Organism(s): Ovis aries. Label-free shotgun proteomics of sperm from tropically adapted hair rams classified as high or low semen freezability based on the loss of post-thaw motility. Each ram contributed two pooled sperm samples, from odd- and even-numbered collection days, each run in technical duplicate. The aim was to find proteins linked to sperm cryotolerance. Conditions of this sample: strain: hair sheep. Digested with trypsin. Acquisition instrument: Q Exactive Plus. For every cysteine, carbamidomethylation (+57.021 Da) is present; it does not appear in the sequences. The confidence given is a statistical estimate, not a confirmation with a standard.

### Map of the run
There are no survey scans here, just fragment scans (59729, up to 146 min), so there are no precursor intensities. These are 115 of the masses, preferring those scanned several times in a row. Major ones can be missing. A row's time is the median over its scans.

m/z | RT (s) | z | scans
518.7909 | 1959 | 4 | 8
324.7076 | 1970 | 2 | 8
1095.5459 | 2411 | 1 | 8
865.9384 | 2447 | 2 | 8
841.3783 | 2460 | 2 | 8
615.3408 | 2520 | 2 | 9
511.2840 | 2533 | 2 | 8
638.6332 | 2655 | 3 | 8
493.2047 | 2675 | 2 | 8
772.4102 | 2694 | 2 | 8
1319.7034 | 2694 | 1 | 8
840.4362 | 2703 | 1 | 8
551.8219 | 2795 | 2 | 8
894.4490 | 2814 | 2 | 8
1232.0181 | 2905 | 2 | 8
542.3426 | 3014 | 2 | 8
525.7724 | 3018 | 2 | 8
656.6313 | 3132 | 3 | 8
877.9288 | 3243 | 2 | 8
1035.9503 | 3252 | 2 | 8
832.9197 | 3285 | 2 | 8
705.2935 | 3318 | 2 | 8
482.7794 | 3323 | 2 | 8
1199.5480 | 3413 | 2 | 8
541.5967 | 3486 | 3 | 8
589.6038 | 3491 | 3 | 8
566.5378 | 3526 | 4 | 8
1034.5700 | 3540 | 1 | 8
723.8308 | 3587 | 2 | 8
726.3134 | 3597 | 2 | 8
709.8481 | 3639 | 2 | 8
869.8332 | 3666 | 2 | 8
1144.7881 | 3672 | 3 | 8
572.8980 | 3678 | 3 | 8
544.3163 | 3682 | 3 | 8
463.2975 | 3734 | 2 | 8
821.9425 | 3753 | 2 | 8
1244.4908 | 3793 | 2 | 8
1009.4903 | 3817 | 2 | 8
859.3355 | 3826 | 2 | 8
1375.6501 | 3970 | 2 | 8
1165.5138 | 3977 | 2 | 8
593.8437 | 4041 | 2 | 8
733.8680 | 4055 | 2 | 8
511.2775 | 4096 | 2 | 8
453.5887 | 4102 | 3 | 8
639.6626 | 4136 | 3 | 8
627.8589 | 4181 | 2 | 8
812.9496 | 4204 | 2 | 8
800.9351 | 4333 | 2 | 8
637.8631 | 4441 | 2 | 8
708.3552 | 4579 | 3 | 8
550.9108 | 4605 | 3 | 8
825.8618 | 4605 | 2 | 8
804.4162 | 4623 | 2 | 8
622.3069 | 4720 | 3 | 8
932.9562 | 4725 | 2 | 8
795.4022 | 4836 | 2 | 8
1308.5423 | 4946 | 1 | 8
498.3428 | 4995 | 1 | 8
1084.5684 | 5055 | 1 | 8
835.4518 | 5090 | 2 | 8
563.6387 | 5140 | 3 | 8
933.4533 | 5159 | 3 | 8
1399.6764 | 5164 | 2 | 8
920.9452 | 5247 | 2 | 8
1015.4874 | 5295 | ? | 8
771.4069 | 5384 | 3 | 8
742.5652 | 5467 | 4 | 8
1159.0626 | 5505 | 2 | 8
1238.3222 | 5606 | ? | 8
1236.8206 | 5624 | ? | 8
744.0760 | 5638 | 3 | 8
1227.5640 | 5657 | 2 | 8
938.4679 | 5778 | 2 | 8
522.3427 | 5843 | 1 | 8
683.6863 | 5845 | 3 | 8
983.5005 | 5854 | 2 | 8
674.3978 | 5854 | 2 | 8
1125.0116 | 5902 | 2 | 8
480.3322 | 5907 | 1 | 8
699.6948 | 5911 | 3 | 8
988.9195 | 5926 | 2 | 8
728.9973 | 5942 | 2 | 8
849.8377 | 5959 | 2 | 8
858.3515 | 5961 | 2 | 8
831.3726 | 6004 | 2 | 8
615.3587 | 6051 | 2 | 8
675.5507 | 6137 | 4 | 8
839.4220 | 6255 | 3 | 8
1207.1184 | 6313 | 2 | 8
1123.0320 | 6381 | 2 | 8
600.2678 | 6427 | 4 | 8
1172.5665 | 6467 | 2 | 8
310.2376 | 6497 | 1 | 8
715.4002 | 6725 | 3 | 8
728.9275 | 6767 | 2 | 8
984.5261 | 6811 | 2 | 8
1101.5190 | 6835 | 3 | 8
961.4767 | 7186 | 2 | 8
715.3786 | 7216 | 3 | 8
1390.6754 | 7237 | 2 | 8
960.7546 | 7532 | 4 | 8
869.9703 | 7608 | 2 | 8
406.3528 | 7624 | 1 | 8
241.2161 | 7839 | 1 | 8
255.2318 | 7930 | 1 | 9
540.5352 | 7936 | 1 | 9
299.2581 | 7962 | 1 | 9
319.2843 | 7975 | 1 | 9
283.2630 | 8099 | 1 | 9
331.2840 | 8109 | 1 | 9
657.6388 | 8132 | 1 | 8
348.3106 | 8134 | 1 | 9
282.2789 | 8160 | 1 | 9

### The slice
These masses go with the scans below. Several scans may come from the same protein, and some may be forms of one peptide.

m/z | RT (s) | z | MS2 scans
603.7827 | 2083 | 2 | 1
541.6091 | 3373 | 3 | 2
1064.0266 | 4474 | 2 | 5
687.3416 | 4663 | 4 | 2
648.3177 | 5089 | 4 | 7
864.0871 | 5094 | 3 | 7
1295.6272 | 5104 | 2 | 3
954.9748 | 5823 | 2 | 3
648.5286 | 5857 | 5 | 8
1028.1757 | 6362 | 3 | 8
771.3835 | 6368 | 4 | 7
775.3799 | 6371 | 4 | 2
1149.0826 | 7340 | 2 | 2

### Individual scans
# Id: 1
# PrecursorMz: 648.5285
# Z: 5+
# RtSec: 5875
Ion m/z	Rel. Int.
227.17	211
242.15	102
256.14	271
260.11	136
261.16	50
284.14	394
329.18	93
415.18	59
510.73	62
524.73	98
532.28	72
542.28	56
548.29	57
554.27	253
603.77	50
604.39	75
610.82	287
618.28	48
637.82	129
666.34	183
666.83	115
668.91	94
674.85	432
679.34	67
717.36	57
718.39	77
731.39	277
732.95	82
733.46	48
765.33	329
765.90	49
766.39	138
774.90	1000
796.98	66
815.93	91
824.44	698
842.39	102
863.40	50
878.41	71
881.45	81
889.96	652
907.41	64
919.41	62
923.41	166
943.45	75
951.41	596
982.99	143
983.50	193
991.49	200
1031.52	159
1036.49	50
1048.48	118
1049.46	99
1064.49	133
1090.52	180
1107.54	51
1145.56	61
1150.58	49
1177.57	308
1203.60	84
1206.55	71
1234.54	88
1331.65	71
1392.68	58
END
Peak identities: 1107.54 y8+ | 554.27 y8++ | 610.82 y9++ | 674.85 y10++ | 731.39 y11++ | 774.90 y12++ | 824.44 y13++ | 889.96 y14++ | 982.99 y15++ | 1031.52 y16++ | 227.17 b2+ | 991.49 b11+ | 1177.57 b12+ | 637.82 b13++ | 542.28 y4-NH3+ | 679.34 y5-NH3+ | 842.39 y6-NH3+ | 943.45 y7-NH3+ | 1090.52 y8-NH3+ | 1203.60 y9-NH3+ | 1331.65 y10-NH3+ | 666.34 y10-NH3++ | 765.90 y12-H2O++ | 766.39 y12-NH3++ | 815.93 y13-NH3++ | 881.45 y14-NH3++ | 242.15 internal-LQ | 256.14 internal-WP-CO | 261.16 internal-IF | 284.14 internal-WP | 329.18 internal-SLQ | 415.18 internal-PWM | 983.50 y15++ M+1
Match: IIGGQDAAHGAWPWMVSLQIFTYHNNRR
Match probability: 90%

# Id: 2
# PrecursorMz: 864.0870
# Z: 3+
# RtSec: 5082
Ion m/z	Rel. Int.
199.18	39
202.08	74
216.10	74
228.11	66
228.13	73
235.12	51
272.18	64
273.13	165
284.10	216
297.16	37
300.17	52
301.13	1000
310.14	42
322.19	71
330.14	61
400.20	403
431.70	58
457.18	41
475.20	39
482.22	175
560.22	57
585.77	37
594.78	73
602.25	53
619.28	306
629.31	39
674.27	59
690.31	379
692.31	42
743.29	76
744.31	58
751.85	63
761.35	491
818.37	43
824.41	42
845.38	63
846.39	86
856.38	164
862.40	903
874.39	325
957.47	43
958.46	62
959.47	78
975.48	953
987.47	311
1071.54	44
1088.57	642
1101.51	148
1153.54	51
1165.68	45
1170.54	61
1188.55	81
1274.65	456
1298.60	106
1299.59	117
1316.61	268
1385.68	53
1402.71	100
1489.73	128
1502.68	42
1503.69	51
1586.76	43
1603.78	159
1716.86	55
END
Peak identities: 322.19 y2+ | 482.22 y3+ | 619.28 y4+ | 310.14 y4++ | 690.31 y5+ | 761.35 y6+ | 862.40 y7+ | 431.70 y7++ | 975.48 y8+ | 1088.57 y9+ | 1274.65 y10+ | 1402.71 y11+ | 1489.73 y12+ | 1603.78 y13+ | 1716.86 y14+ | 301.13 b2+ | 400.20 b3+ | 674.27 b6+ | 874.39 b8+ | 987.47 b9+ | 1101.51 b10+ | 1188.55 b11+ | 594.78 b11++ | 1316.61 b12+ | 1502.68 b13+ | 751.85 b13++ | 602.25 y4-NH3+ | 845.38 y7-NH3+ | 957.47 y8-H2O+ | 958.46 y8-NH3+ | 1071.54 y9-NH3+ | 629.31 y10-NH3++ | 1385.68 y11-NH3+ | 1586.76 y13-NH3+ | 743.29 b7-H2O+ | 856.38 b8-H2O+ | 1170.54 b11-H2O+ | 585.77 b11-H2O++ | 1298.60 b12-H2O+ | 273.13 a2+ | 846.39 a8+ | 959.47 a9+ | 202.08 internal-NS | 216.10 internal-SQ | 228.13 internal-LN | 272.18 internal-WL-CO | 300.17 internal-WL | 330.14 internal-NSQ | 1299.59 b12-H2O+ M+1 | 1503.69 b13+ M+1
Match: YHVCGGSLLNSQWLLTAAHCFR
Match probability: 99%

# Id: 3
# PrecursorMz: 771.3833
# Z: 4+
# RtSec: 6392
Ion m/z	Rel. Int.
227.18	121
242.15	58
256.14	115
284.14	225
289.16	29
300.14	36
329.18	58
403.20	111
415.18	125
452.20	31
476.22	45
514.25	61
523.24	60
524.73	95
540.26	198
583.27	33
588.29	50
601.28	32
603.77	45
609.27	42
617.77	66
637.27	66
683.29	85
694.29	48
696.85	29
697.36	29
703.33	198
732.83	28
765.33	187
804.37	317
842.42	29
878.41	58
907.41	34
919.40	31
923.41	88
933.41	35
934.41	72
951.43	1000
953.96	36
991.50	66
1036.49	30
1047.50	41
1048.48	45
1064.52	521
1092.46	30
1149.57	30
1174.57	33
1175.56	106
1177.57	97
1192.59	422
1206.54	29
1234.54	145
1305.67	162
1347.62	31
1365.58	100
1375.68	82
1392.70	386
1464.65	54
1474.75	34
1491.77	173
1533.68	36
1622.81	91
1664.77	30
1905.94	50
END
Compared with scan 1, this peptide measures about 156.10 Da lighter. The peaks in common include scan 1's b2+, b11+ and b12+. Moved by the same mass, divided by the ion's charge: that scan's y8++ to 476.22 (y7++ here), y12++ to 696.85 (y11++ here).
Peak identities: 289.16 y2+ | 403.20 y3+ | 540.26 y4+ | 703.33 y5+ | 804.37 y6+ | 476.22 y7++ | 1064.52 y8+ | 1192.59 y9+ | 1305.67 y10+ | 1392.70 y11+ | 696.85 y11++ | 1491.77 y12+ | 1622.81 y13+ | 1905.94 y15+ | 227.18 b2+ | 991.50 b11+ | 1177.57 b12+ | 523.24 y4-NH3+ | 934.41 y7-NH3+ | 1047.50 y8-NH3+ | 1174.57 y9-H2O+ | 1175.56 y9-NH3+ | 588.29 y9-NH3++ | 1375.68 y11-NH3+ | 1474.75 y12-NH3+ | 1149.57 a12+ | 242.15 internal-LQ | 256.14 internal-WP-CO | 284.14 internal-WP | 329.18 internal-SLQ | 415.18 internal-PWM | 452.20 internal-HGAW | 514.25 internal-PWMV | 601.28 internal-PWMVS | 697.36 y11++ M+1
Match: IIGGQDAAHGAWPWMVSLQIFTYHNNR
Match probability: 99%

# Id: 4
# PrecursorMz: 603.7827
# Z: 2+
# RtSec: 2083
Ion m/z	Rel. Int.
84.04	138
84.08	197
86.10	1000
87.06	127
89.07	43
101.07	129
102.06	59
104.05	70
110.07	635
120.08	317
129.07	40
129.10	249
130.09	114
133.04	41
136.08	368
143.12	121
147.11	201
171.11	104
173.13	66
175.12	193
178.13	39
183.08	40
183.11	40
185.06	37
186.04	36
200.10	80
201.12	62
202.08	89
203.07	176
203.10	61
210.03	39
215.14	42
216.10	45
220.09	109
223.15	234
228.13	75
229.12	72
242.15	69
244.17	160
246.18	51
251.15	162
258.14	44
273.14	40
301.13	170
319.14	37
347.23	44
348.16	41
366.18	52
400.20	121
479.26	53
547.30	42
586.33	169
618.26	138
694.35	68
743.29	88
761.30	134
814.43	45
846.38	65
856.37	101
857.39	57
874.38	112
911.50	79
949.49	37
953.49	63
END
Against scan 2, the neutral mass is about 1383.69 Da lighter. Recurring here: scan 2's b2+, b3+ and b8+. Shifted by that mass: scan 2's y13+ to 220.09 (y2+ here).
Peak identities: 220.09 y2+ | 301.13 b2+ | 400.20 b3+ | 761.30 b7+ | 874.38 b8+ | 202.08 y2-H2O+ | 203.07 y2-NH3+ | 743.29 b7-H2O+ | 856.37 b8-H2O+ | 273.14 a2+ | 846.38 a8+ | 173.13 internal-SL-CO | 183.11 internal-SL-H2O | 201.12 internal-SL | 228.13 internal-LN | 258.14 internal-GSL | 86.10 imm. L/I | 87.06 imm. N | 110.07 imm. H | 133.04 imm. C(cam) | 136.08 imm. Y
Match: YHVCGGSLLNS
Match probability: 99%

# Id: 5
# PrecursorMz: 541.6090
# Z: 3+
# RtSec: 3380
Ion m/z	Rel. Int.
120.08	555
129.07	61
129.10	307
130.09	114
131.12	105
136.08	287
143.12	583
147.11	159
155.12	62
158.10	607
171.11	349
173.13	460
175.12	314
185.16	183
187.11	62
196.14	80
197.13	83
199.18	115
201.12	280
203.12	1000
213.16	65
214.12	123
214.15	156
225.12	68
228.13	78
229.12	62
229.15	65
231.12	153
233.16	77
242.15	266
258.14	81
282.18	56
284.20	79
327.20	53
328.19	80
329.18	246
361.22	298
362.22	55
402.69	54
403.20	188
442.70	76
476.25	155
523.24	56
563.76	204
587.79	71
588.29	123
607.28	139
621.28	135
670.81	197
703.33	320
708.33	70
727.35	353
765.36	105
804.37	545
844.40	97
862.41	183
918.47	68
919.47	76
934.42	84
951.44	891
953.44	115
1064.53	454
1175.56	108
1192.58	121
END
Compared with scan 3, the neutral mass is about 1459.70 Da lighter. Recurring here: that scan's y3+, y5+, y6+, y8+ and y9+.
Peak identities: 175.12 y1+ | 403.20 y3+ | 703.33 y5+ | 804.37 y6+ | 402.69 y6++ | 951.44 y7+ | 1064.53 y8+ | 1192.58 y9+ | 231.12 b2+ | 523.24 y4-NH3+ | 934.42 y7-NH3+ | 1175.56 y9-NH3+ | 587.79 y9-H2O++ | 588.29 y9-NH3++ | 203.12 a2+ | 173.13 internal-SL-CO | 187.11 internal-VS | 201.12 internal-SL | 214.15 internal-LQ-CO | 242.15 internal-LQ | 329.18 internal-SLQ | 120.08 imm. F | 136.08 imm. Y
Match: MVSLQIFTYHNNR
Match probability: 99%

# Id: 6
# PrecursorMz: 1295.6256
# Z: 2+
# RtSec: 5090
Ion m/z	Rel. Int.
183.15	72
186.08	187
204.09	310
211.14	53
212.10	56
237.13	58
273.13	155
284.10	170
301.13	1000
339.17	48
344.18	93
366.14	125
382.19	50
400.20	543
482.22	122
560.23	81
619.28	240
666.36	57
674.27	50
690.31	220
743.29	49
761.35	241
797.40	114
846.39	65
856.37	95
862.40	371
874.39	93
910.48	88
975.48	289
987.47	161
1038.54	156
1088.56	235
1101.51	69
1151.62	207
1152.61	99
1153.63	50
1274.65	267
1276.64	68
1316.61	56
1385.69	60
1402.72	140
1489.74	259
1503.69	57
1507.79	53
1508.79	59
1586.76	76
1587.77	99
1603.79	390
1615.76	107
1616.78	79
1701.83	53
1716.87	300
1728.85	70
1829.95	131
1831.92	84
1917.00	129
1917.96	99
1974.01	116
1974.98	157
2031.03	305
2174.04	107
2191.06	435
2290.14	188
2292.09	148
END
The same neutral mass as scan 2, at another charge and at about the same time. Shared peaks include scan 2's y7+, y8+, y9+, y10+, y11+, y12+, y13+ and y14+.
Peak identities: 482.22 y3+ | 619.28 y4+ | 690.31 y5+ | 761.35 y6+ | 862.40 y7+ | 975.48 y8+ | 1088.56 y9+ | 1274.65 y10+ | 1402.72 y11+ | 1489.74 y12+ | 1603.79 y13+ | 1716.87 y14+ | 1829.95 y15+ | 1917.00 y16+ | 1974.01 y17+ | 2031.03 y18+ | 2191.06 y19+ | 2290.14 y20+ | 301.13 b2+ | 400.20 b3+ | 560.23 b4+ | 674.27 b6+ | 874.39 b8+ | 987.47 b9+ | 1101.51 b10+ | 1316.61 b12+ | 1615.76 b14+ | 1728.85 b15+ | 1385.69 y11-NH3+ | 1586.76 y13-NH3+ | 2174.04 y19-NH3+ | 382.19 b3-H2O+ | 743.29 b7-H2O+ | 856.37 b8-H2O+ | 273.13 a2+ | 846.39 a8+ | 1587.77 a14+ | 237.13 internal-HV
Match: YHVCGGSLLNSQWLLTAAHCFR
Match probability: 99%

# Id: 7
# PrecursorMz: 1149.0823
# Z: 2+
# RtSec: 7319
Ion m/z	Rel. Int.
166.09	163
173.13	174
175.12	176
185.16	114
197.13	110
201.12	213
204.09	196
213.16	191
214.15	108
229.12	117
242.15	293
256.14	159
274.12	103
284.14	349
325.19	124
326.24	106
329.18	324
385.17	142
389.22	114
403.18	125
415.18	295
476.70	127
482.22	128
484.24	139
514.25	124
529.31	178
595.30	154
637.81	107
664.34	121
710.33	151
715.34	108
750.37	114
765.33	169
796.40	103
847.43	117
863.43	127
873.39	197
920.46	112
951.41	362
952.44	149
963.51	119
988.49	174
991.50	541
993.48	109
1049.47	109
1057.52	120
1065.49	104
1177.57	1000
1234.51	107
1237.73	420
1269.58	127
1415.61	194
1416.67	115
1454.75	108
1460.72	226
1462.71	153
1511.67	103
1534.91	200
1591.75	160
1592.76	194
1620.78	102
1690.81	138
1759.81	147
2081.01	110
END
Against scan 1, the neutral mass is about 941.46 Da lighter. Recurring here: scan 1's b11+, b12+ and b13++. Shifted by that mass: scan 1's y8+ to 166.09 (y1+ here).
Peak identities: 166.09 y1+ | 863.43 b9+ | 920.46 b10+ | 991.50 b11+ | 1177.57 b12+ | 637.81 b13++ | 1460.72 b14+ | 1591.75 b15+ | 1690.81 b16+ | 389.22 y3-H2O+ | 1759.81 b17-H2O+ | 1057.52 b20-H2O++ | 329.18 internal-SLQ | 415.18 internal-PWM | 514.25 internal-PWMV | 1592.76 b15+ M+1
Match: IIGGQDAAHGAWPWMVSLQIF
Match probability: 90%

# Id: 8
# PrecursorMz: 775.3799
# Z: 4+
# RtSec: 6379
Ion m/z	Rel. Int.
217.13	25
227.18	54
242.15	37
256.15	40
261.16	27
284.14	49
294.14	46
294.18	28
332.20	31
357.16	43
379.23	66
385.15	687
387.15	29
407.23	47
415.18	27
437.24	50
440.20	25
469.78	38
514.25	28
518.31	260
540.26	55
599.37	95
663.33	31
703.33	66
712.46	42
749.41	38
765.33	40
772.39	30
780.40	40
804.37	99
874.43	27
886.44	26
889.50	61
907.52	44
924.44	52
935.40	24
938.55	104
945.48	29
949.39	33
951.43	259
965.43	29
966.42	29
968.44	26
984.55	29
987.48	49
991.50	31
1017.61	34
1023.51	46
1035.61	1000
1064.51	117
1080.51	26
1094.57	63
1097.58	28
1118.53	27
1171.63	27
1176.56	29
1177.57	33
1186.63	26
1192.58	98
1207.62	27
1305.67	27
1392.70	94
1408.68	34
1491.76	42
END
Against scan 3, this peptide measures about 15.99 Da heavier. The peaks in common include that scan's y4+, y5+, y6+, y8+, y9+, y10+, y11+ and y12+.
Peak identities: 540.26 y4+ | 703.33 y5+ | 804.37 y6+ | 951.43 y7+ | 1064.51 y8+ | 1192.58 y9+ | 1305.67 y10+ | 1392.70 y11+ | 1491.76 y12+ | 1118.53 y18++ | 227.18 b2+ | 991.50 b11+ | 1177.57 b12+
Match: IIGGQDAAHGAWPWM(+15.99)VSLQIFTYHNNR
Match probability: 95%

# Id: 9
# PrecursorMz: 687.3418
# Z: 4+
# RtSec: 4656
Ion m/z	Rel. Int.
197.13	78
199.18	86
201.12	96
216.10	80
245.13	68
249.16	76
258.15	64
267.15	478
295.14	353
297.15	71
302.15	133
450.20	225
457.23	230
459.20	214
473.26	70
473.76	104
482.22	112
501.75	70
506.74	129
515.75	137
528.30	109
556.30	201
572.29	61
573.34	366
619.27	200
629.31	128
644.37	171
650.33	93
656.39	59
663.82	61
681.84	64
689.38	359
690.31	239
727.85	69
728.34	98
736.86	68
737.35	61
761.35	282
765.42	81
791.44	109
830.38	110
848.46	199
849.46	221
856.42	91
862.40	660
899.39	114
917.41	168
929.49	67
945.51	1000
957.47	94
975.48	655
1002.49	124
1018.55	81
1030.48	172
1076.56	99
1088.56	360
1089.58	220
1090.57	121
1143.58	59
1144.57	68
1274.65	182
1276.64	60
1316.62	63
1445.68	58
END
Against scan 2, this peptide measures about 156.10 Da heavier. Recurring here: that scan's y3+, y4+, y5+, y6+, y7+, y8+, y9+ and y10+. Moved by the same mass: that scan's b2+ to 457.23 (b3+ here), b3+ to 556.30 (b4+ here), b6+ to 830.38 (b7+ here), b8+ to 1030.48 (b9+ here), b9+ to 1143.58 (b10+ here).
Peak identities: 482.22 y3+ | 619.27 y4+ | 690.31 y5+ | 761.35 y6+ | 862.40 y7+ | 975.48 y8+ | 1088.56 y9+ | 1274.65 y10+ | 457.23 b3+ | 556.30 b4+ | 830.38 b7+ | 917.41 b8+ | 459.20 b8++ | 1030.48 b9+ | 515.75 b9++ | 1143.58 b10+ | 572.29 b10++ | 629.31 b11++ | 736.86 b13++ | 957.47 y8-H2O+ | 899.39 b8-H2O+ | 450.20 b8-H2O++ | 506.74 b9-H2O++ | 663.82 b12-H2O++ | 727.85 b13-H2O++ | 728.34 b13-NH3++ | 528.30 a4+ | 1002.49 a9+ | 201.12 internal-SL | 216.10 internal-SQ | 258.15 internal-GSL
Match: RYHVCGGSLLNSQWLLTAAHCFR
Match probability: 99%

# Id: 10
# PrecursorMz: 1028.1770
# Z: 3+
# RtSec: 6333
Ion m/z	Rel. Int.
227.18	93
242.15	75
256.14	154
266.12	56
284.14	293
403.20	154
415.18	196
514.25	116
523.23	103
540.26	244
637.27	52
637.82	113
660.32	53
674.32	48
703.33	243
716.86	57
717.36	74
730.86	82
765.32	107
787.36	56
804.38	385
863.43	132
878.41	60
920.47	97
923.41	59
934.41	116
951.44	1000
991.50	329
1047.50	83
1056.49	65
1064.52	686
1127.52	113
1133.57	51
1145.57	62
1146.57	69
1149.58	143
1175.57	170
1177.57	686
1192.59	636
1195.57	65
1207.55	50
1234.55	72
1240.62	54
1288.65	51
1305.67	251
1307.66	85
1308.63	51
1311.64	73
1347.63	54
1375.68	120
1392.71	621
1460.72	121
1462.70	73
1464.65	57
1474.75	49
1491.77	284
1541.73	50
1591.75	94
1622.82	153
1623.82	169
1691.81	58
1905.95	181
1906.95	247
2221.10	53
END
The same neutral mass as scan 3, in a different charge state. Recurring here: scan 3's y6+, y8+, y9+, y10+, y11+, y12+, y13+ and y15+.
Peak identities: 403.20 y3+ | 540.26 y4+ | 703.33 y5+ | 804.38 y6+ | 951.44 y7+ | 1064.52 y8+ | 1192.59 y9+ | 1305.67 y10+ | 1392.71 y11+ | 1491.77 y12+ | 1622.82 y13+ | 1905.95 y15+ | 227.18 b2+ | 863.43 b9+ | 920.47 b10+ | 991.50 b11+ | 1177.57 b12+ | 637.82 b13++ | 1460.72 b14+ | 730.86 b14++ | 1591.75 b15+ | 523.23 y4-NH3+ | 787.36 y6-NH3+ | 934.41 y7-NH3+ | 1047.50 y8-NH3+ | 1175.57 y9-NH3+ | 1288.65 y10-NH3+ | 1375.68 y11-NH3+ | 1474.75 y12-NH3+ | 1149.58 a12+ | 242.15 internal-LQ | 256.14 internal-WP-CO | 266.12 internal-AHG | 284.14 internal-WP | 415.18 internal-PWM | 514.25 internal-PWMV | 1623.82 y13+ M+1 | 1906.95 y15+ M+1
Match: IIGGQDAAHGAWPWMVSLQIFTYHNNR
Match probability: 99%

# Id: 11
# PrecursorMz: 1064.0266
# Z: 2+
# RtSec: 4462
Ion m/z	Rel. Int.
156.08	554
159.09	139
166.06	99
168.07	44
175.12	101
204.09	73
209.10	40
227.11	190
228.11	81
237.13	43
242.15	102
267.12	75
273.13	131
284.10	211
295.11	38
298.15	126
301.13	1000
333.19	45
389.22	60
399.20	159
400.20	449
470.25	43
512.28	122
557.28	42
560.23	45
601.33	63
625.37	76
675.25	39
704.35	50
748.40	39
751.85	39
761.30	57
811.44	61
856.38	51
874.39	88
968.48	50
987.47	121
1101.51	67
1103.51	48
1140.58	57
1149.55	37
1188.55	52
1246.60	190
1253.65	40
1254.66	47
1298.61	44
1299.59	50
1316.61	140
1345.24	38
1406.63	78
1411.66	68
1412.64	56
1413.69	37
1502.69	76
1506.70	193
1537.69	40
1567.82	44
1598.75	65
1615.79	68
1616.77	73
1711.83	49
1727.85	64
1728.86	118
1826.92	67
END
Against scan 6, this peptide measures about 463.20 Da lighter. The peaks in common include that scan's b3+, b4+, b8+, b9+, b10+, b12+, b14+ and b15+. Shifted by that mass: scan 6's y4+ to 156.08 (y1+ here), y5+ to 227.11 (y2+ here), y6+ to 298.15 (y3+ here), y7+ to 399.20 (y4+ here), y8+ to 512.28 (y5+ here).
Peak identities: 156.08 y1+ | 227.11 y2+ | 298.15 y3+ | 399.20 y4+ | 512.28 y5+ | 625.37 y6+ | 811.44 y7+ | 1140.58 y10+ | 1253.65 y11+ | 1567.82 y15+ | 1727.85 y16+ | 1826.92 y17+ | 301.13 b2+ | 400.20 b3+ | 560.23 b4+ | 761.30 b7+ | 874.39 b8+ | 987.47 b9+ | 1101.51 b10+ | 1188.55 b11+ | 1316.61 b12+ | 1502.69 b13+ | 751.85 b13++ | 1615.79 b14+ | 1728.86 b15+ | 209.10 y2-H2O+ | 856.38 b8-H2O+ | 1298.61 b12-H2O+ | 1299.59 b12-NH3+ | 1598.75 b14-NH3+ | 1711.83 b15-NH3+ | 273.13 a2+ | 237.13 internal-HV | 159.09 imm. W | 1254.66 y11+ M+1
Match: YHVCGGSLLNSQWLLTAAH
Match probability: 99%

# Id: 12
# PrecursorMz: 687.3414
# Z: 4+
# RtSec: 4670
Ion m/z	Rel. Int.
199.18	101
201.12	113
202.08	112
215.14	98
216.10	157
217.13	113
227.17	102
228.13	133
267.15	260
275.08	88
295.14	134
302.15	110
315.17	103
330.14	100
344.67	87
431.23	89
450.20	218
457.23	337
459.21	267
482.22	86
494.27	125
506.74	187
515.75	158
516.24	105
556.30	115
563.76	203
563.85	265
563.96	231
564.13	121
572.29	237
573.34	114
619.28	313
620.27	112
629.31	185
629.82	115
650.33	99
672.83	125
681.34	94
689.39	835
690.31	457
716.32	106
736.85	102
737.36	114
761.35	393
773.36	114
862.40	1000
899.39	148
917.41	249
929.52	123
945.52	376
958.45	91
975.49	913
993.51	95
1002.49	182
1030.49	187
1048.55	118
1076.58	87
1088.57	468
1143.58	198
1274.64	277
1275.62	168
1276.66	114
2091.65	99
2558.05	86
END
The same precursor as scan 9 and at about the same time. The peaks in common include that scan's y3+, y4+, y5+, y6+, y7+, y8+, y9+ and y10+.
Peak identities: 482.22 y3+ | 619.28 y4+ | 690.31 y5+ | 761.35 y6+ | 862.40 y7+ | 975.49 y8+ | 1088.57 y9+ | 1274.64 y10+ | 457.23 b3+ | 556.30 b4+ | 716.32 b5+ | 773.36 b6+ | 917.41 b8+ | 459.21 b8++ | 1030.49 b9+ | 515.75 b9++ | 1143.58 b10+ | 572.29 b10++ | 629.31 b11++ | 672.83 b12++ | 736.85 b13++ | 993.51 b17++ | 958.45 y8-NH3+ | 899.39 b8-H2O+ | 450.20 b8-H2O++ | 506.74 b9-H2O++ | 1002.49 a9+ | 199.18 internal-LL-CO | 201.12 internal-SL | 202.08 internal-NS | 215.14 internal-LT | 216.10 internal-SQ | 227.17 internal-LL | 228.13 internal-LN | 275.08 internal-CGG | 330.14 internal-NSQ
Match: RYHVCGGSLLNSQWLLTAAHCFR
Match probability: 99%

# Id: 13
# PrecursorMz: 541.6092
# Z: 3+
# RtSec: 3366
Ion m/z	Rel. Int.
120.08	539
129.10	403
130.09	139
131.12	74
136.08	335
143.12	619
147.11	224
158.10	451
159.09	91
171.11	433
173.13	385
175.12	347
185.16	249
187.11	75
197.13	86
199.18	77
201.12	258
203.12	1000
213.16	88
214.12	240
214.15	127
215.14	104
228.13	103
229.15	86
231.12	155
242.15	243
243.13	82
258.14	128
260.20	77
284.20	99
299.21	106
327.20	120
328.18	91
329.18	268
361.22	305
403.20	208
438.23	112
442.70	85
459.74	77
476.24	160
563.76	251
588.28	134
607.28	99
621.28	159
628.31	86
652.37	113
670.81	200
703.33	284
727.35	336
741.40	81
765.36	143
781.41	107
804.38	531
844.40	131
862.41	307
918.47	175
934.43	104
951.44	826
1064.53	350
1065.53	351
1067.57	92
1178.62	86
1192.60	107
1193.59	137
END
The same precursor as scan 5 and at about the same time. The peaks in common include that scan's b2+, y1+, y3+, y5+, y6+, y7+ and y8+.
Peak identities: 175.12 y1+ | 403.20 y3+ | 703.33 y5+ | 804.38 y6+ | 951.44 y7+ | 1064.53 y8+ | 231.12 b2+ | 588.28 y9-NH3++ | 1065.53 b9-H2O+ | 203.12 a2+ | 329.18 internal-SLQ | 120.08 imm. F | 136.08 imm. Y
Match: MVSLQIFTYHNNR
Match probability: 99%

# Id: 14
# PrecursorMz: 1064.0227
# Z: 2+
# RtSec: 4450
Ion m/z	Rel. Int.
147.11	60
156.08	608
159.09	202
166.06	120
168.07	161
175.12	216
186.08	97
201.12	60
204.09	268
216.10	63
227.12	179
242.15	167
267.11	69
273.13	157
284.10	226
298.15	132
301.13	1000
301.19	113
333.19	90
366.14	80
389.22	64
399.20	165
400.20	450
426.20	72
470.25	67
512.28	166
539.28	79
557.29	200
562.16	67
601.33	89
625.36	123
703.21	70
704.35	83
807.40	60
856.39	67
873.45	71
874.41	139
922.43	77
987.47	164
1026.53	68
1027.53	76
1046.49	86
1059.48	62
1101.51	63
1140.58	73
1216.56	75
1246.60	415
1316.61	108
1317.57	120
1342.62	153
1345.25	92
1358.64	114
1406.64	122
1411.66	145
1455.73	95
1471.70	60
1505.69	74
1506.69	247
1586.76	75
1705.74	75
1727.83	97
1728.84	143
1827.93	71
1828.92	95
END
Same precursor as scan 11 and at about the same time. The peaks in common include scan 11's y1+, y2+, y3+, y4+, y5+, y6+, y10+ and y16+.
Peak identities: 156.08 y1+ | 227.12 y2+ | 298.15 y3+ | 399.20 y4+ | 512.28 y5+ | 625.36 y6+ | 1026.53 y9+ | 1140.58 y10+ | 1727.83 y16+ | 301.13 b2+ | 400.20 b3+ | 987.47 b9+ | 1101.51 b10+ | 1316.61 b12+ | 1728.84 b15+ | 273.13 a2+ | 201.12 internal-SL | 216.10 internal-SQ | 159.09 imm. W | 1027.53 y9+ M+1
Match: YHVCGGSLLNSQWLLTAAH
Match probability: 99%

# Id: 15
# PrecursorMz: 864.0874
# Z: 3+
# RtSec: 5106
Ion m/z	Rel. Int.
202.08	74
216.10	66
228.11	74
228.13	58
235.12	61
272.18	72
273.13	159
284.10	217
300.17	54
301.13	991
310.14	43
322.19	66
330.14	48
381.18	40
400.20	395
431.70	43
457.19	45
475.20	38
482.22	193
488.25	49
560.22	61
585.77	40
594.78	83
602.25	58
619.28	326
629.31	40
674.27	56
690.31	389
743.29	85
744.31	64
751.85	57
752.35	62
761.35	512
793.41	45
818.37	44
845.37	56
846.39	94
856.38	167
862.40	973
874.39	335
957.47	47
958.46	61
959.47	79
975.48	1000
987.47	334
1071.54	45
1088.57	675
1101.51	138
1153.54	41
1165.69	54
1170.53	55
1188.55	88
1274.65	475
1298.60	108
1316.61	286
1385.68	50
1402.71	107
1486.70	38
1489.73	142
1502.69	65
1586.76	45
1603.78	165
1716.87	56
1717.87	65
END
Same precursor as scan 2 and at about the same time. Shared peaks include scan 2's y7++, y8+, y9+, y10+, y11+, y12+, y13+ and y14+.
Peak identities: 322.19 y2+ | 482.22 y3+ | 619.28 y4+ | 310.14 y4++ | 690.31 y5+ | 761.35 y6+ | 381.18 y6++ | 862.40 y7+ | 431.70 y7++ | 975.48 y8+ | 488.25 y8++ | 1088.57 y9+ | 1274.65 y10+ | 1402.71 y11+ | 1489.73 y12+ | 1603.78 y13+ | 1716.87 y14+ | 301.13 b2+ | 400.20 b3+ | 674.27 b6+ | 874.39 b8+ | 987.47 b9+ | 1101.51 b10+ | 1188.55 b11+ | 594.78 b11++ | 1316.61 b12+ | 1502.69 b13+ | 751.85 b13++ | 602.25 y4-NH3+ | 845.37 y7-NH3+ | 957.47 y8-H2O+ | 958.46 y8-NH3+ | 1071.54 y9-NH3+ | 629.31 y10-NH3++ | 1385.68 y11-NH3+ | 1586.76 y13-NH3+ | 743.29 b7-H2O+ | 856.38 b8-H2O+ | 1170.53 b11-H2O+ | 585.77 b11-H2O++ | 1298.60 b12-H2O+ | 273.13 a2+ | 959.47 a9+ | 202.08 internal-NS | 216.10 internal-SQ | 228.13 internal-LN | 272.18 internal-WL-CO | 300.17 internal-WL | 330.14 internal-NSQ | 752.35 b13++ M+1 | 1717.87 y14+ M+1
Match: YHVCGGSLLNSQWLLTAAHCFR
Match probability: 99%

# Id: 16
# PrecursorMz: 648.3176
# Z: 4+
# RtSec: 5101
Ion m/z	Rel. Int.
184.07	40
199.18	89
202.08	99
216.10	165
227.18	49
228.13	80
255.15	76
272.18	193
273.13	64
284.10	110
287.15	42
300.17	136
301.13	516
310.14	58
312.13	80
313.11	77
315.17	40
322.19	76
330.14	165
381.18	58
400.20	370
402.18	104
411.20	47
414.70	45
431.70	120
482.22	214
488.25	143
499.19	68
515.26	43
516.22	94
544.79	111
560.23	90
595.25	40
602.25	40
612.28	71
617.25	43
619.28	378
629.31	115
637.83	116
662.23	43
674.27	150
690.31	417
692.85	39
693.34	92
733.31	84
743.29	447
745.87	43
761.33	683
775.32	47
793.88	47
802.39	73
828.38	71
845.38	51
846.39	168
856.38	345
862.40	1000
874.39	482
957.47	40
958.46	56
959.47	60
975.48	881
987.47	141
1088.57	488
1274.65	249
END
Same neutral mass as scan 15, at another charge and at about the same time. Recurring here: scan 15's y5+, y6++, y7+, y7++, y8+, y8++, y9+ and y10+.
Peak identities: 322.19 y2+ | 482.22 y3+ | 619.28 y4+ | 310.14 y4++ | 690.31 y5+ | 381.18 y6++ | 862.40 y7+ | 431.70 y7++ | 975.48 y8+ | 488.25 y8++ | 1088.57 y9+ | 544.79 y9++ | 1274.65 y10+ | 637.83 y10++ | 802.39 y13++ | 301.13 b2+ | 400.20 b3+ | 560.23 b4+ | 617.25 b5+ | 674.27 b6+ | 874.39 b8+ | 987.47 b9+ | 602.25 y4-NH3+ | 845.38 y7-NH3+ | 957.47 y8-H2O+ | 958.46 y8-NH3+ | 629.31 y10-NH3++ | 692.85 y11-H2O++ | 693.34 y11-NH3++ | 793.88 y13-NH3++ | 743.29 b7-H2O+ | 856.38 b8-H2O+ | 273.13 a2+ | 846.39 a8+ | 959.47 a9+ | 184.07 internal-NS-H2O | 199.18 internal-LL-CO | 202.08 internal-NS | 216.10 internal-SQ | 227.18 internal-LL | 228.13 internal-LN | 272.18 internal-WL-CO | 300.17 internal-WL | 312.13 internal-NSQ-H2O | 315.17 internal-LNS | 330.14 internal-NSQ | 402.18 internal-SQW | 515.26 internal-SQWL | 516.22 internal-NSQW
Match: YHVCGGSLLNSQWLLTAAHCFR
Match probability: 99%

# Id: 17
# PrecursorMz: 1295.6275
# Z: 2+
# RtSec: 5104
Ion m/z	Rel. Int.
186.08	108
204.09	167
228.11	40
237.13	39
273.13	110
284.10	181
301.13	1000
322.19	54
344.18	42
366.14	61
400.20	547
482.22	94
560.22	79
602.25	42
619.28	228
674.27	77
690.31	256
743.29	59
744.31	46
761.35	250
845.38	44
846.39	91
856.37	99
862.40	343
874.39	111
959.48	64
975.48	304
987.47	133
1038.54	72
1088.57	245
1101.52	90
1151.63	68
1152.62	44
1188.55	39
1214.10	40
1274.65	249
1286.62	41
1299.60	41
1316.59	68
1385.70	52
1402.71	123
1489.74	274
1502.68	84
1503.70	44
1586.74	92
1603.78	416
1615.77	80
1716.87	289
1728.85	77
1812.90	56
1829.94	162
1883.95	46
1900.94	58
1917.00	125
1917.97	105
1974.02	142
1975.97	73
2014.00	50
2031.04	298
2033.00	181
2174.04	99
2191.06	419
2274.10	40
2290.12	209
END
The same neutral mass as scan 15, at another charge and at about the same time. Recurring here: scan 15's y7+, y8+, y9+, y10+, y11+, y12+, y13+ and y14+.
Peak identities: 322.19 y2+ | 482.22 y3+ | 619.28 y4+ | 690.31 y5+ | 761.35 y6+ | 862.40 y7+ | 975.48 y8+ | 1088.57 y9+ | 1274.65 y10+ | 1402.71 y11+ | 1489.74 y12+ | 1603.78 y13+ | 1716.87 y14+ | 1829.94 y15+ | 1917.00 y16+ | 1974.02 y17+ | 2031.04 y18+ | 2191.06 y19+ | 2290.12 y20+ | 1214.10 y21++ | 301.13 b2+ | 400.20 b3+ | 560.22 b4+ | 674.27 b6+ | 874.39 b8+ | 987.47 b9+ | 1101.52 b10+ | 1188.55 b11+ | 1316.59 b12+ | 1502.68 b13+ | 1615.77 b14+ | 1728.85 b15+ | 1900.94 b17+ | 602.25 y4-NH3+ | 845.38 y7-NH3+ | 1385.70 y11-NH3+ | 1586.74 y13-NH3+ | 2014.00 y18-NH3+ | 2174.04 y19-NH3+ | 743.29 b7-H2O+ | 856.37 b8-H2O+ | 1299.60 b12-NH3+ | 273.13 a2+ | 846.39 a8+ | 959.48 a9+ | 1286.62 p-H2O++ | 237.13 internal-HV
Match: YHVCGGSLLNSQWLLTAAHCFR
Match probability: 99%

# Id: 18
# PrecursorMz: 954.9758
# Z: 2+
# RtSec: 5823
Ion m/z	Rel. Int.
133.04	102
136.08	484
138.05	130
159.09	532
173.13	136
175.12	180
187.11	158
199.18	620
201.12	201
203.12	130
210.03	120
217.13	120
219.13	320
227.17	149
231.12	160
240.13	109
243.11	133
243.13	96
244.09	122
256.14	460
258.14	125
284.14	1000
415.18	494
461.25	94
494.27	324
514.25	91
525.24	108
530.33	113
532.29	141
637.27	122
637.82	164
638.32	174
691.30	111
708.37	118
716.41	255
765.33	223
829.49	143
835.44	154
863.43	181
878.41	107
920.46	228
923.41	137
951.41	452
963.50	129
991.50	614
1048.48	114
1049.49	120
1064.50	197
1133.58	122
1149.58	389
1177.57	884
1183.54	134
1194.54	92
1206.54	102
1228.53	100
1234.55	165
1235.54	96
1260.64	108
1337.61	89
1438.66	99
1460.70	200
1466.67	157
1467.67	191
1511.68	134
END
Compared with scan 7, this peptide measures about 388.21 Da lighter. The peaks in common include scan 7's b9+, b10+, b11+, b12+, b13++ and b14+.
Peak identities: 219.13 y2+ | 227.17 b2+ | 863.43 b9+ | 920.46 b10+ | 991.50 b11+ | 1177.57 b12+ | 637.82 b13++ | 1460.70 b14+ | 201.12 y2-H2O+ | 638.32 b7-NH3+ | 708.37 b8-H2O+ | 199.18 a2+ | 835.44 a9+ | 963.50 a11+ | 1149.58 a12+ | 243.11 internal-GGQ | 415.18 internal-PWM | 514.25 internal-PWMV | 159.09 imm. W
Match: IIGGQDAAHGAWPWMVSL
Match probability: 90%

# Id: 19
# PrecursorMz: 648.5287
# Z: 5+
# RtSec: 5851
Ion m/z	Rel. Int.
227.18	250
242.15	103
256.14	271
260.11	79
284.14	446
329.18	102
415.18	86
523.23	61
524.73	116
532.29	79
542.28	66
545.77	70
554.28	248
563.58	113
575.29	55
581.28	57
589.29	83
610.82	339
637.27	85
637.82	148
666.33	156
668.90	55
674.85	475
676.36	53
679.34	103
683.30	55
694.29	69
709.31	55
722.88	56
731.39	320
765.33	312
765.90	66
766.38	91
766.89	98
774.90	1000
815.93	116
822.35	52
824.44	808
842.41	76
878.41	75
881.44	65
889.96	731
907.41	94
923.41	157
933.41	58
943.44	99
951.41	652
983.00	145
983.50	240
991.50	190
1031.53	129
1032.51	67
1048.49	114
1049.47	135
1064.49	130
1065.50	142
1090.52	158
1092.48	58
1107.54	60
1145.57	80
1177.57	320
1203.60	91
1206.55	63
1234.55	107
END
The same precursor as scan 1 and at about the same time. The peaks in common include that scan's y8++, y9++, y10++, y11++, y12++, y13++, y14++ and y15++.
Peak identities: 1107.54 y8+ | 554.28 y8++ | 610.82 y9++ | 674.85 y10++ | 731.39 y11++ | 774.90 y12++ | 824.44 y13++ | 889.96 y14++ | 983.00 y15++ | 227.18 b2+ | 991.50 b11+ | 1177.57 b12+ | 589.29 b12++ | 637.82 b13++ | 542.28 y4-NH3+ | 679.34 y5-NH3+ | 842.41 y6-NH3+ | 1090.52 y8-NH3+ | 545.77 y8-NH3++ | 1203.60 y9-NH3+ | 666.33 y10-NH3++ | 722.88 y11-NH3++ | 765.90 y12-H2O++ | 766.38 y12-NH3++ | 815.93 y13-NH3++ | 881.44 y14-NH3++ | 242.15 internal-LQ | 256.14 internal-WP-CO | 284.14 internal-WP | 329.18 internal-SLQ | 415.18 internal-PWM | 983.50 y15++ M+1
Match: IIGGQDAAHGAWPWMVSLQIFTYHNNRR
Match probability: 90%

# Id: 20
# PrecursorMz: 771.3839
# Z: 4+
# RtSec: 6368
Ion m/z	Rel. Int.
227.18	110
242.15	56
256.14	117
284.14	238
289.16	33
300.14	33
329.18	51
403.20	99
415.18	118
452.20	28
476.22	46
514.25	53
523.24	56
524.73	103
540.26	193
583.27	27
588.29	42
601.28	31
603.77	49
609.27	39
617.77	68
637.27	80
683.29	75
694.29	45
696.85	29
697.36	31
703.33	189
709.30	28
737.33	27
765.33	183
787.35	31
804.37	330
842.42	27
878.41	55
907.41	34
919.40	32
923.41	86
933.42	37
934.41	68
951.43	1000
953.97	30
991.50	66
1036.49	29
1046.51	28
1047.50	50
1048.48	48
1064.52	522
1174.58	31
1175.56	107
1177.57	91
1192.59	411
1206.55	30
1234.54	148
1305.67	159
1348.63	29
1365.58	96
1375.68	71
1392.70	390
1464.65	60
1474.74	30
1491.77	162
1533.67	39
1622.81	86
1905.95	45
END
Same precursor as scan 3 and at about the same time. Shared peaks include scan 3's y8+, y9+, y10+, y11+, y11++, y12+, y13+ and y15+.
Peak identities: 289.16 y2+ | 403.20 y3+ | 540.26 y4+ | 703.33 y5+ | 804.37 y6+ | 476.22 y7++ | 1064.52 y8+ | 1192.59 y9+ | 1305.67 y10+ | 1392.70 y11+ | 696.85 y11++ | 1491.77 y12+ | 1622.81 y13+ | 1905.95 y15+ | 1046.51 y16++ | 227.18 b2+ | 991.50 b11+ | 1177.57 b12+ | 523.24 y4-NH3+ | 787.35 y6-NH3+ | 934.41 y7-NH3+ | 1047.50 y8-NH3+ | 1174.58 y9-H2O+ | 1175.56 y9-NH3+ | 588.29 y9-NH3++ | 1375.68 y11-NH3+ | 1474.74 y12-NH3+ | 242.15 internal-LQ | 256.14 internal-WP-CO | 284.14 internal-WP | 329.18 internal-SLQ | 415.18 internal-PWM | 452.20 internal-HGAW | 514.25 internal-PWMV | 601.28 internal-PWMVS | 697.36 y11++ M+1
Match: IIGGQDAAHGAWPWMVSLQIFTYHNNR
Match probability: 99%

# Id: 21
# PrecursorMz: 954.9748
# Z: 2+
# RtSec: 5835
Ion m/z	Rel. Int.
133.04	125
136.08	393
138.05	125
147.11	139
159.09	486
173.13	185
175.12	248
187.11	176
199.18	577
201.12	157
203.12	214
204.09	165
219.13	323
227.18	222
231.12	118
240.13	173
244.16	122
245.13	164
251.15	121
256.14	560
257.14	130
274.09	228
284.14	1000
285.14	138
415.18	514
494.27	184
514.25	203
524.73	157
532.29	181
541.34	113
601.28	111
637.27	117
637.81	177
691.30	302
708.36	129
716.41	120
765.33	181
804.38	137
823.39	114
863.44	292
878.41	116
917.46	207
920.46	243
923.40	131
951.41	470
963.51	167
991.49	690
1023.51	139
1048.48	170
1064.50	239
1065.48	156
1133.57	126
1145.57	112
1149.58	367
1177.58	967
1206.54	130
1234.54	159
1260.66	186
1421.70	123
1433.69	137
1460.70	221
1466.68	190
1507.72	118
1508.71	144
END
The same precursor as scan 18 and at about the same time. Recurring here: that scan's b2+, b9+, b10+, b11+, b12+, b13++, b14+ and y2+.
Peak identities: 219.13 y2+ | 227.18 b2+ | 863.44 b9+ | 920.46 b10+ | 991.49 b11+ | 1177.58 b12+ | 637.81 b13++ | 1460.70 b14+ | 201.12 y2-H2O+ | 804.38 y15-H2O++ | 708.36 b8-H2O+ | 199.18 a2+ | 1149.58 a12+ | 415.18 internal-PWM | 514.25 internal-PWMV | 601.28 internal-PWMVS | 159.09 imm. W
Match: IIGGQDAAHGAWPWMVSL
Match probability: 90%

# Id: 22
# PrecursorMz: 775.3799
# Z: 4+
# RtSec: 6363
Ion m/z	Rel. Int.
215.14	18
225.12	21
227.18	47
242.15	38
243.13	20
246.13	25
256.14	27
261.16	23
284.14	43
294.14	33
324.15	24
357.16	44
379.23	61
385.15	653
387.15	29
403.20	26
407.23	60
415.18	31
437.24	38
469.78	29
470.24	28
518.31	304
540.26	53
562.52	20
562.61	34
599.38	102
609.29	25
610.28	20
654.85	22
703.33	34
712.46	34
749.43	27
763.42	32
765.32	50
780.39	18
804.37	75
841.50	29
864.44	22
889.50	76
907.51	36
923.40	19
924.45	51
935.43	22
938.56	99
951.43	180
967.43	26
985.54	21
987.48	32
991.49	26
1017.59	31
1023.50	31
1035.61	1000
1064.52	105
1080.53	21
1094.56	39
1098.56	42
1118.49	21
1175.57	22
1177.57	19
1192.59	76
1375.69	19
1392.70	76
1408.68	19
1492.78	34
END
The same precursor as scan 8 and at about the same time. The peaks in common include that scan's b12+, y4+, y5+, y6+, y7+, y8+, y9+ and y11+.
Peak identities: 403.20 y3+ | 540.26 y4+ | 703.33 y5+ | 804.37 y6+ | 951.43 y7+ | 1064.52 y8+ | 1192.59 y9+ | 1392.70 y11+ | 227.18 b2+ | 991.49 b11+ | 1177.57 b12+ | 1175.57 y9-NH3+ | 1375.69 y11-NH3+
Match: IIGGQDAAHGAWPWM(+15.99)VSLQIFTYHNNR
Match probability: 90%

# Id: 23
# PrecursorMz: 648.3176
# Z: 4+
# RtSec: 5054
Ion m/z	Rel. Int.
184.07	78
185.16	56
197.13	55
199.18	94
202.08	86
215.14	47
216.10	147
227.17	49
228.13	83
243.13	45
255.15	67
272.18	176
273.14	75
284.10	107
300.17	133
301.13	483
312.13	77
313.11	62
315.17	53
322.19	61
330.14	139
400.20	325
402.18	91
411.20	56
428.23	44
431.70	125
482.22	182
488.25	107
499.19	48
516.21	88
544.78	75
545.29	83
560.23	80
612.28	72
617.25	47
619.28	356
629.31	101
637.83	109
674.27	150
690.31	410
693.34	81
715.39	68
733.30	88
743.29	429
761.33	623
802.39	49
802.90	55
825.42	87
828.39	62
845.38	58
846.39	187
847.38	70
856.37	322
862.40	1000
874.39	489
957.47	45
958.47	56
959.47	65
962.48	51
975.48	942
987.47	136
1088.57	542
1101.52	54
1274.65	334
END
Same precursor as scan 16. The peaks in common include scan 16's y7++, y8+, y8++, y9+, y9++, y10+, y10++ and y13++.
Peak identities: 322.19 y2+ | 482.22 y3+ | 619.28 y4+ | 690.31 y5+ | 862.40 y7+ | 431.70 y7++ | 975.48 y8+ | 488.25 y8++ | 1088.57 y9+ | 544.78 y9++ | 1274.65 y10+ | 637.83 y10++ | 802.39 y13++ | 301.13 b2+ | 400.20 b3+ | 560.23 b4+ | 617.25 b5+ | 674.27 b6+ | 874.39 b8+ | 987.47 b9+ | 1101.52 b10+ | 845.38 y7-NH3+ | 957.47 y8-H2O+ | 958.47 y8-NH3+ | 629.31 y10-NH3++ | 693.34 y11-NH3++ | 743.29 b7-H2O+ | 856.37 b8-H2O+ | 273.14 a2+ | 846.39 a8+ | 959.47 a9+ | 184.07 internal-NS-H2O | 197.13 internal-LT-H2O | 199.18 internal-LL-CO | 202.08 internal-NS | 215.14 internal-LT | 216.10 internal-SQ | 227.17 internal-LL | 228.13 internal-LN | 272.18 internal-WL-CO | 300.17 internal-WL | 312.13 internal-NSQ-H2O | 315.17 internal-LNS | 330.14 internal-NSQ | 402.18 internal-SQW | 428.23 internal-QWL | 802.90 y13++ M+1
Match: YHVCGGSLLNSQWLLTAAHCFR
Match probability: 99%

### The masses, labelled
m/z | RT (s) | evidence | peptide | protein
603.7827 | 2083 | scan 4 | YHVCGGSLLNS | ACR
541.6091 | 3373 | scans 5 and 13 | MVSLQIFTYHNNR | ACR
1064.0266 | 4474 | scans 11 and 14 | YHVCGGSLLNSQWLLTAAH | ACR
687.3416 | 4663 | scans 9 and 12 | RYHVCGGSLLNSQWLLTAAHCFR | ACR
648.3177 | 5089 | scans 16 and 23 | YHVCGGSLLNSQWLLTAAHCFR | ACR
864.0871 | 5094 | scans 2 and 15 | YHVCGGSLLNSQWLLTAAHCFR | ACR
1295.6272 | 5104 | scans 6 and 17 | YHVCGGSLLNSQWLLTAAHCFR | ACR
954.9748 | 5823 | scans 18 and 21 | IIGGQDAAHGAWPWMVSL | ACR
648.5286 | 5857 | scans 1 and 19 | IIGGQDAAHGAWPWMVSLQIFTYHNNRR | ACR
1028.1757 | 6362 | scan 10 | IIGGQDAAHGAWPWMVSLQIFTYHNNR | ACR
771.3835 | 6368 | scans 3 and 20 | IIGGQDAAHGAWPWMVSLQIFTYHNNR | ACR
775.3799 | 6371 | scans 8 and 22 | IIGGQDAAHGAWPWM(+15.99)VSLQIFTYHNNR | ACR
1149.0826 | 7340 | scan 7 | IIGGQDAAHGAWPWMVSLQIF | ACR

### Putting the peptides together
- Scans 1, 2, 3, 4, 5, 6, 7, 8, 9, 10, 11, 12, 13, 14, 15, 16, 17, 18, 19, 20, 21, 22 and 23: 9 peptides of Acrosin (ACR, Q9GL10). These scans cover residues 40-89 of its 329 residues.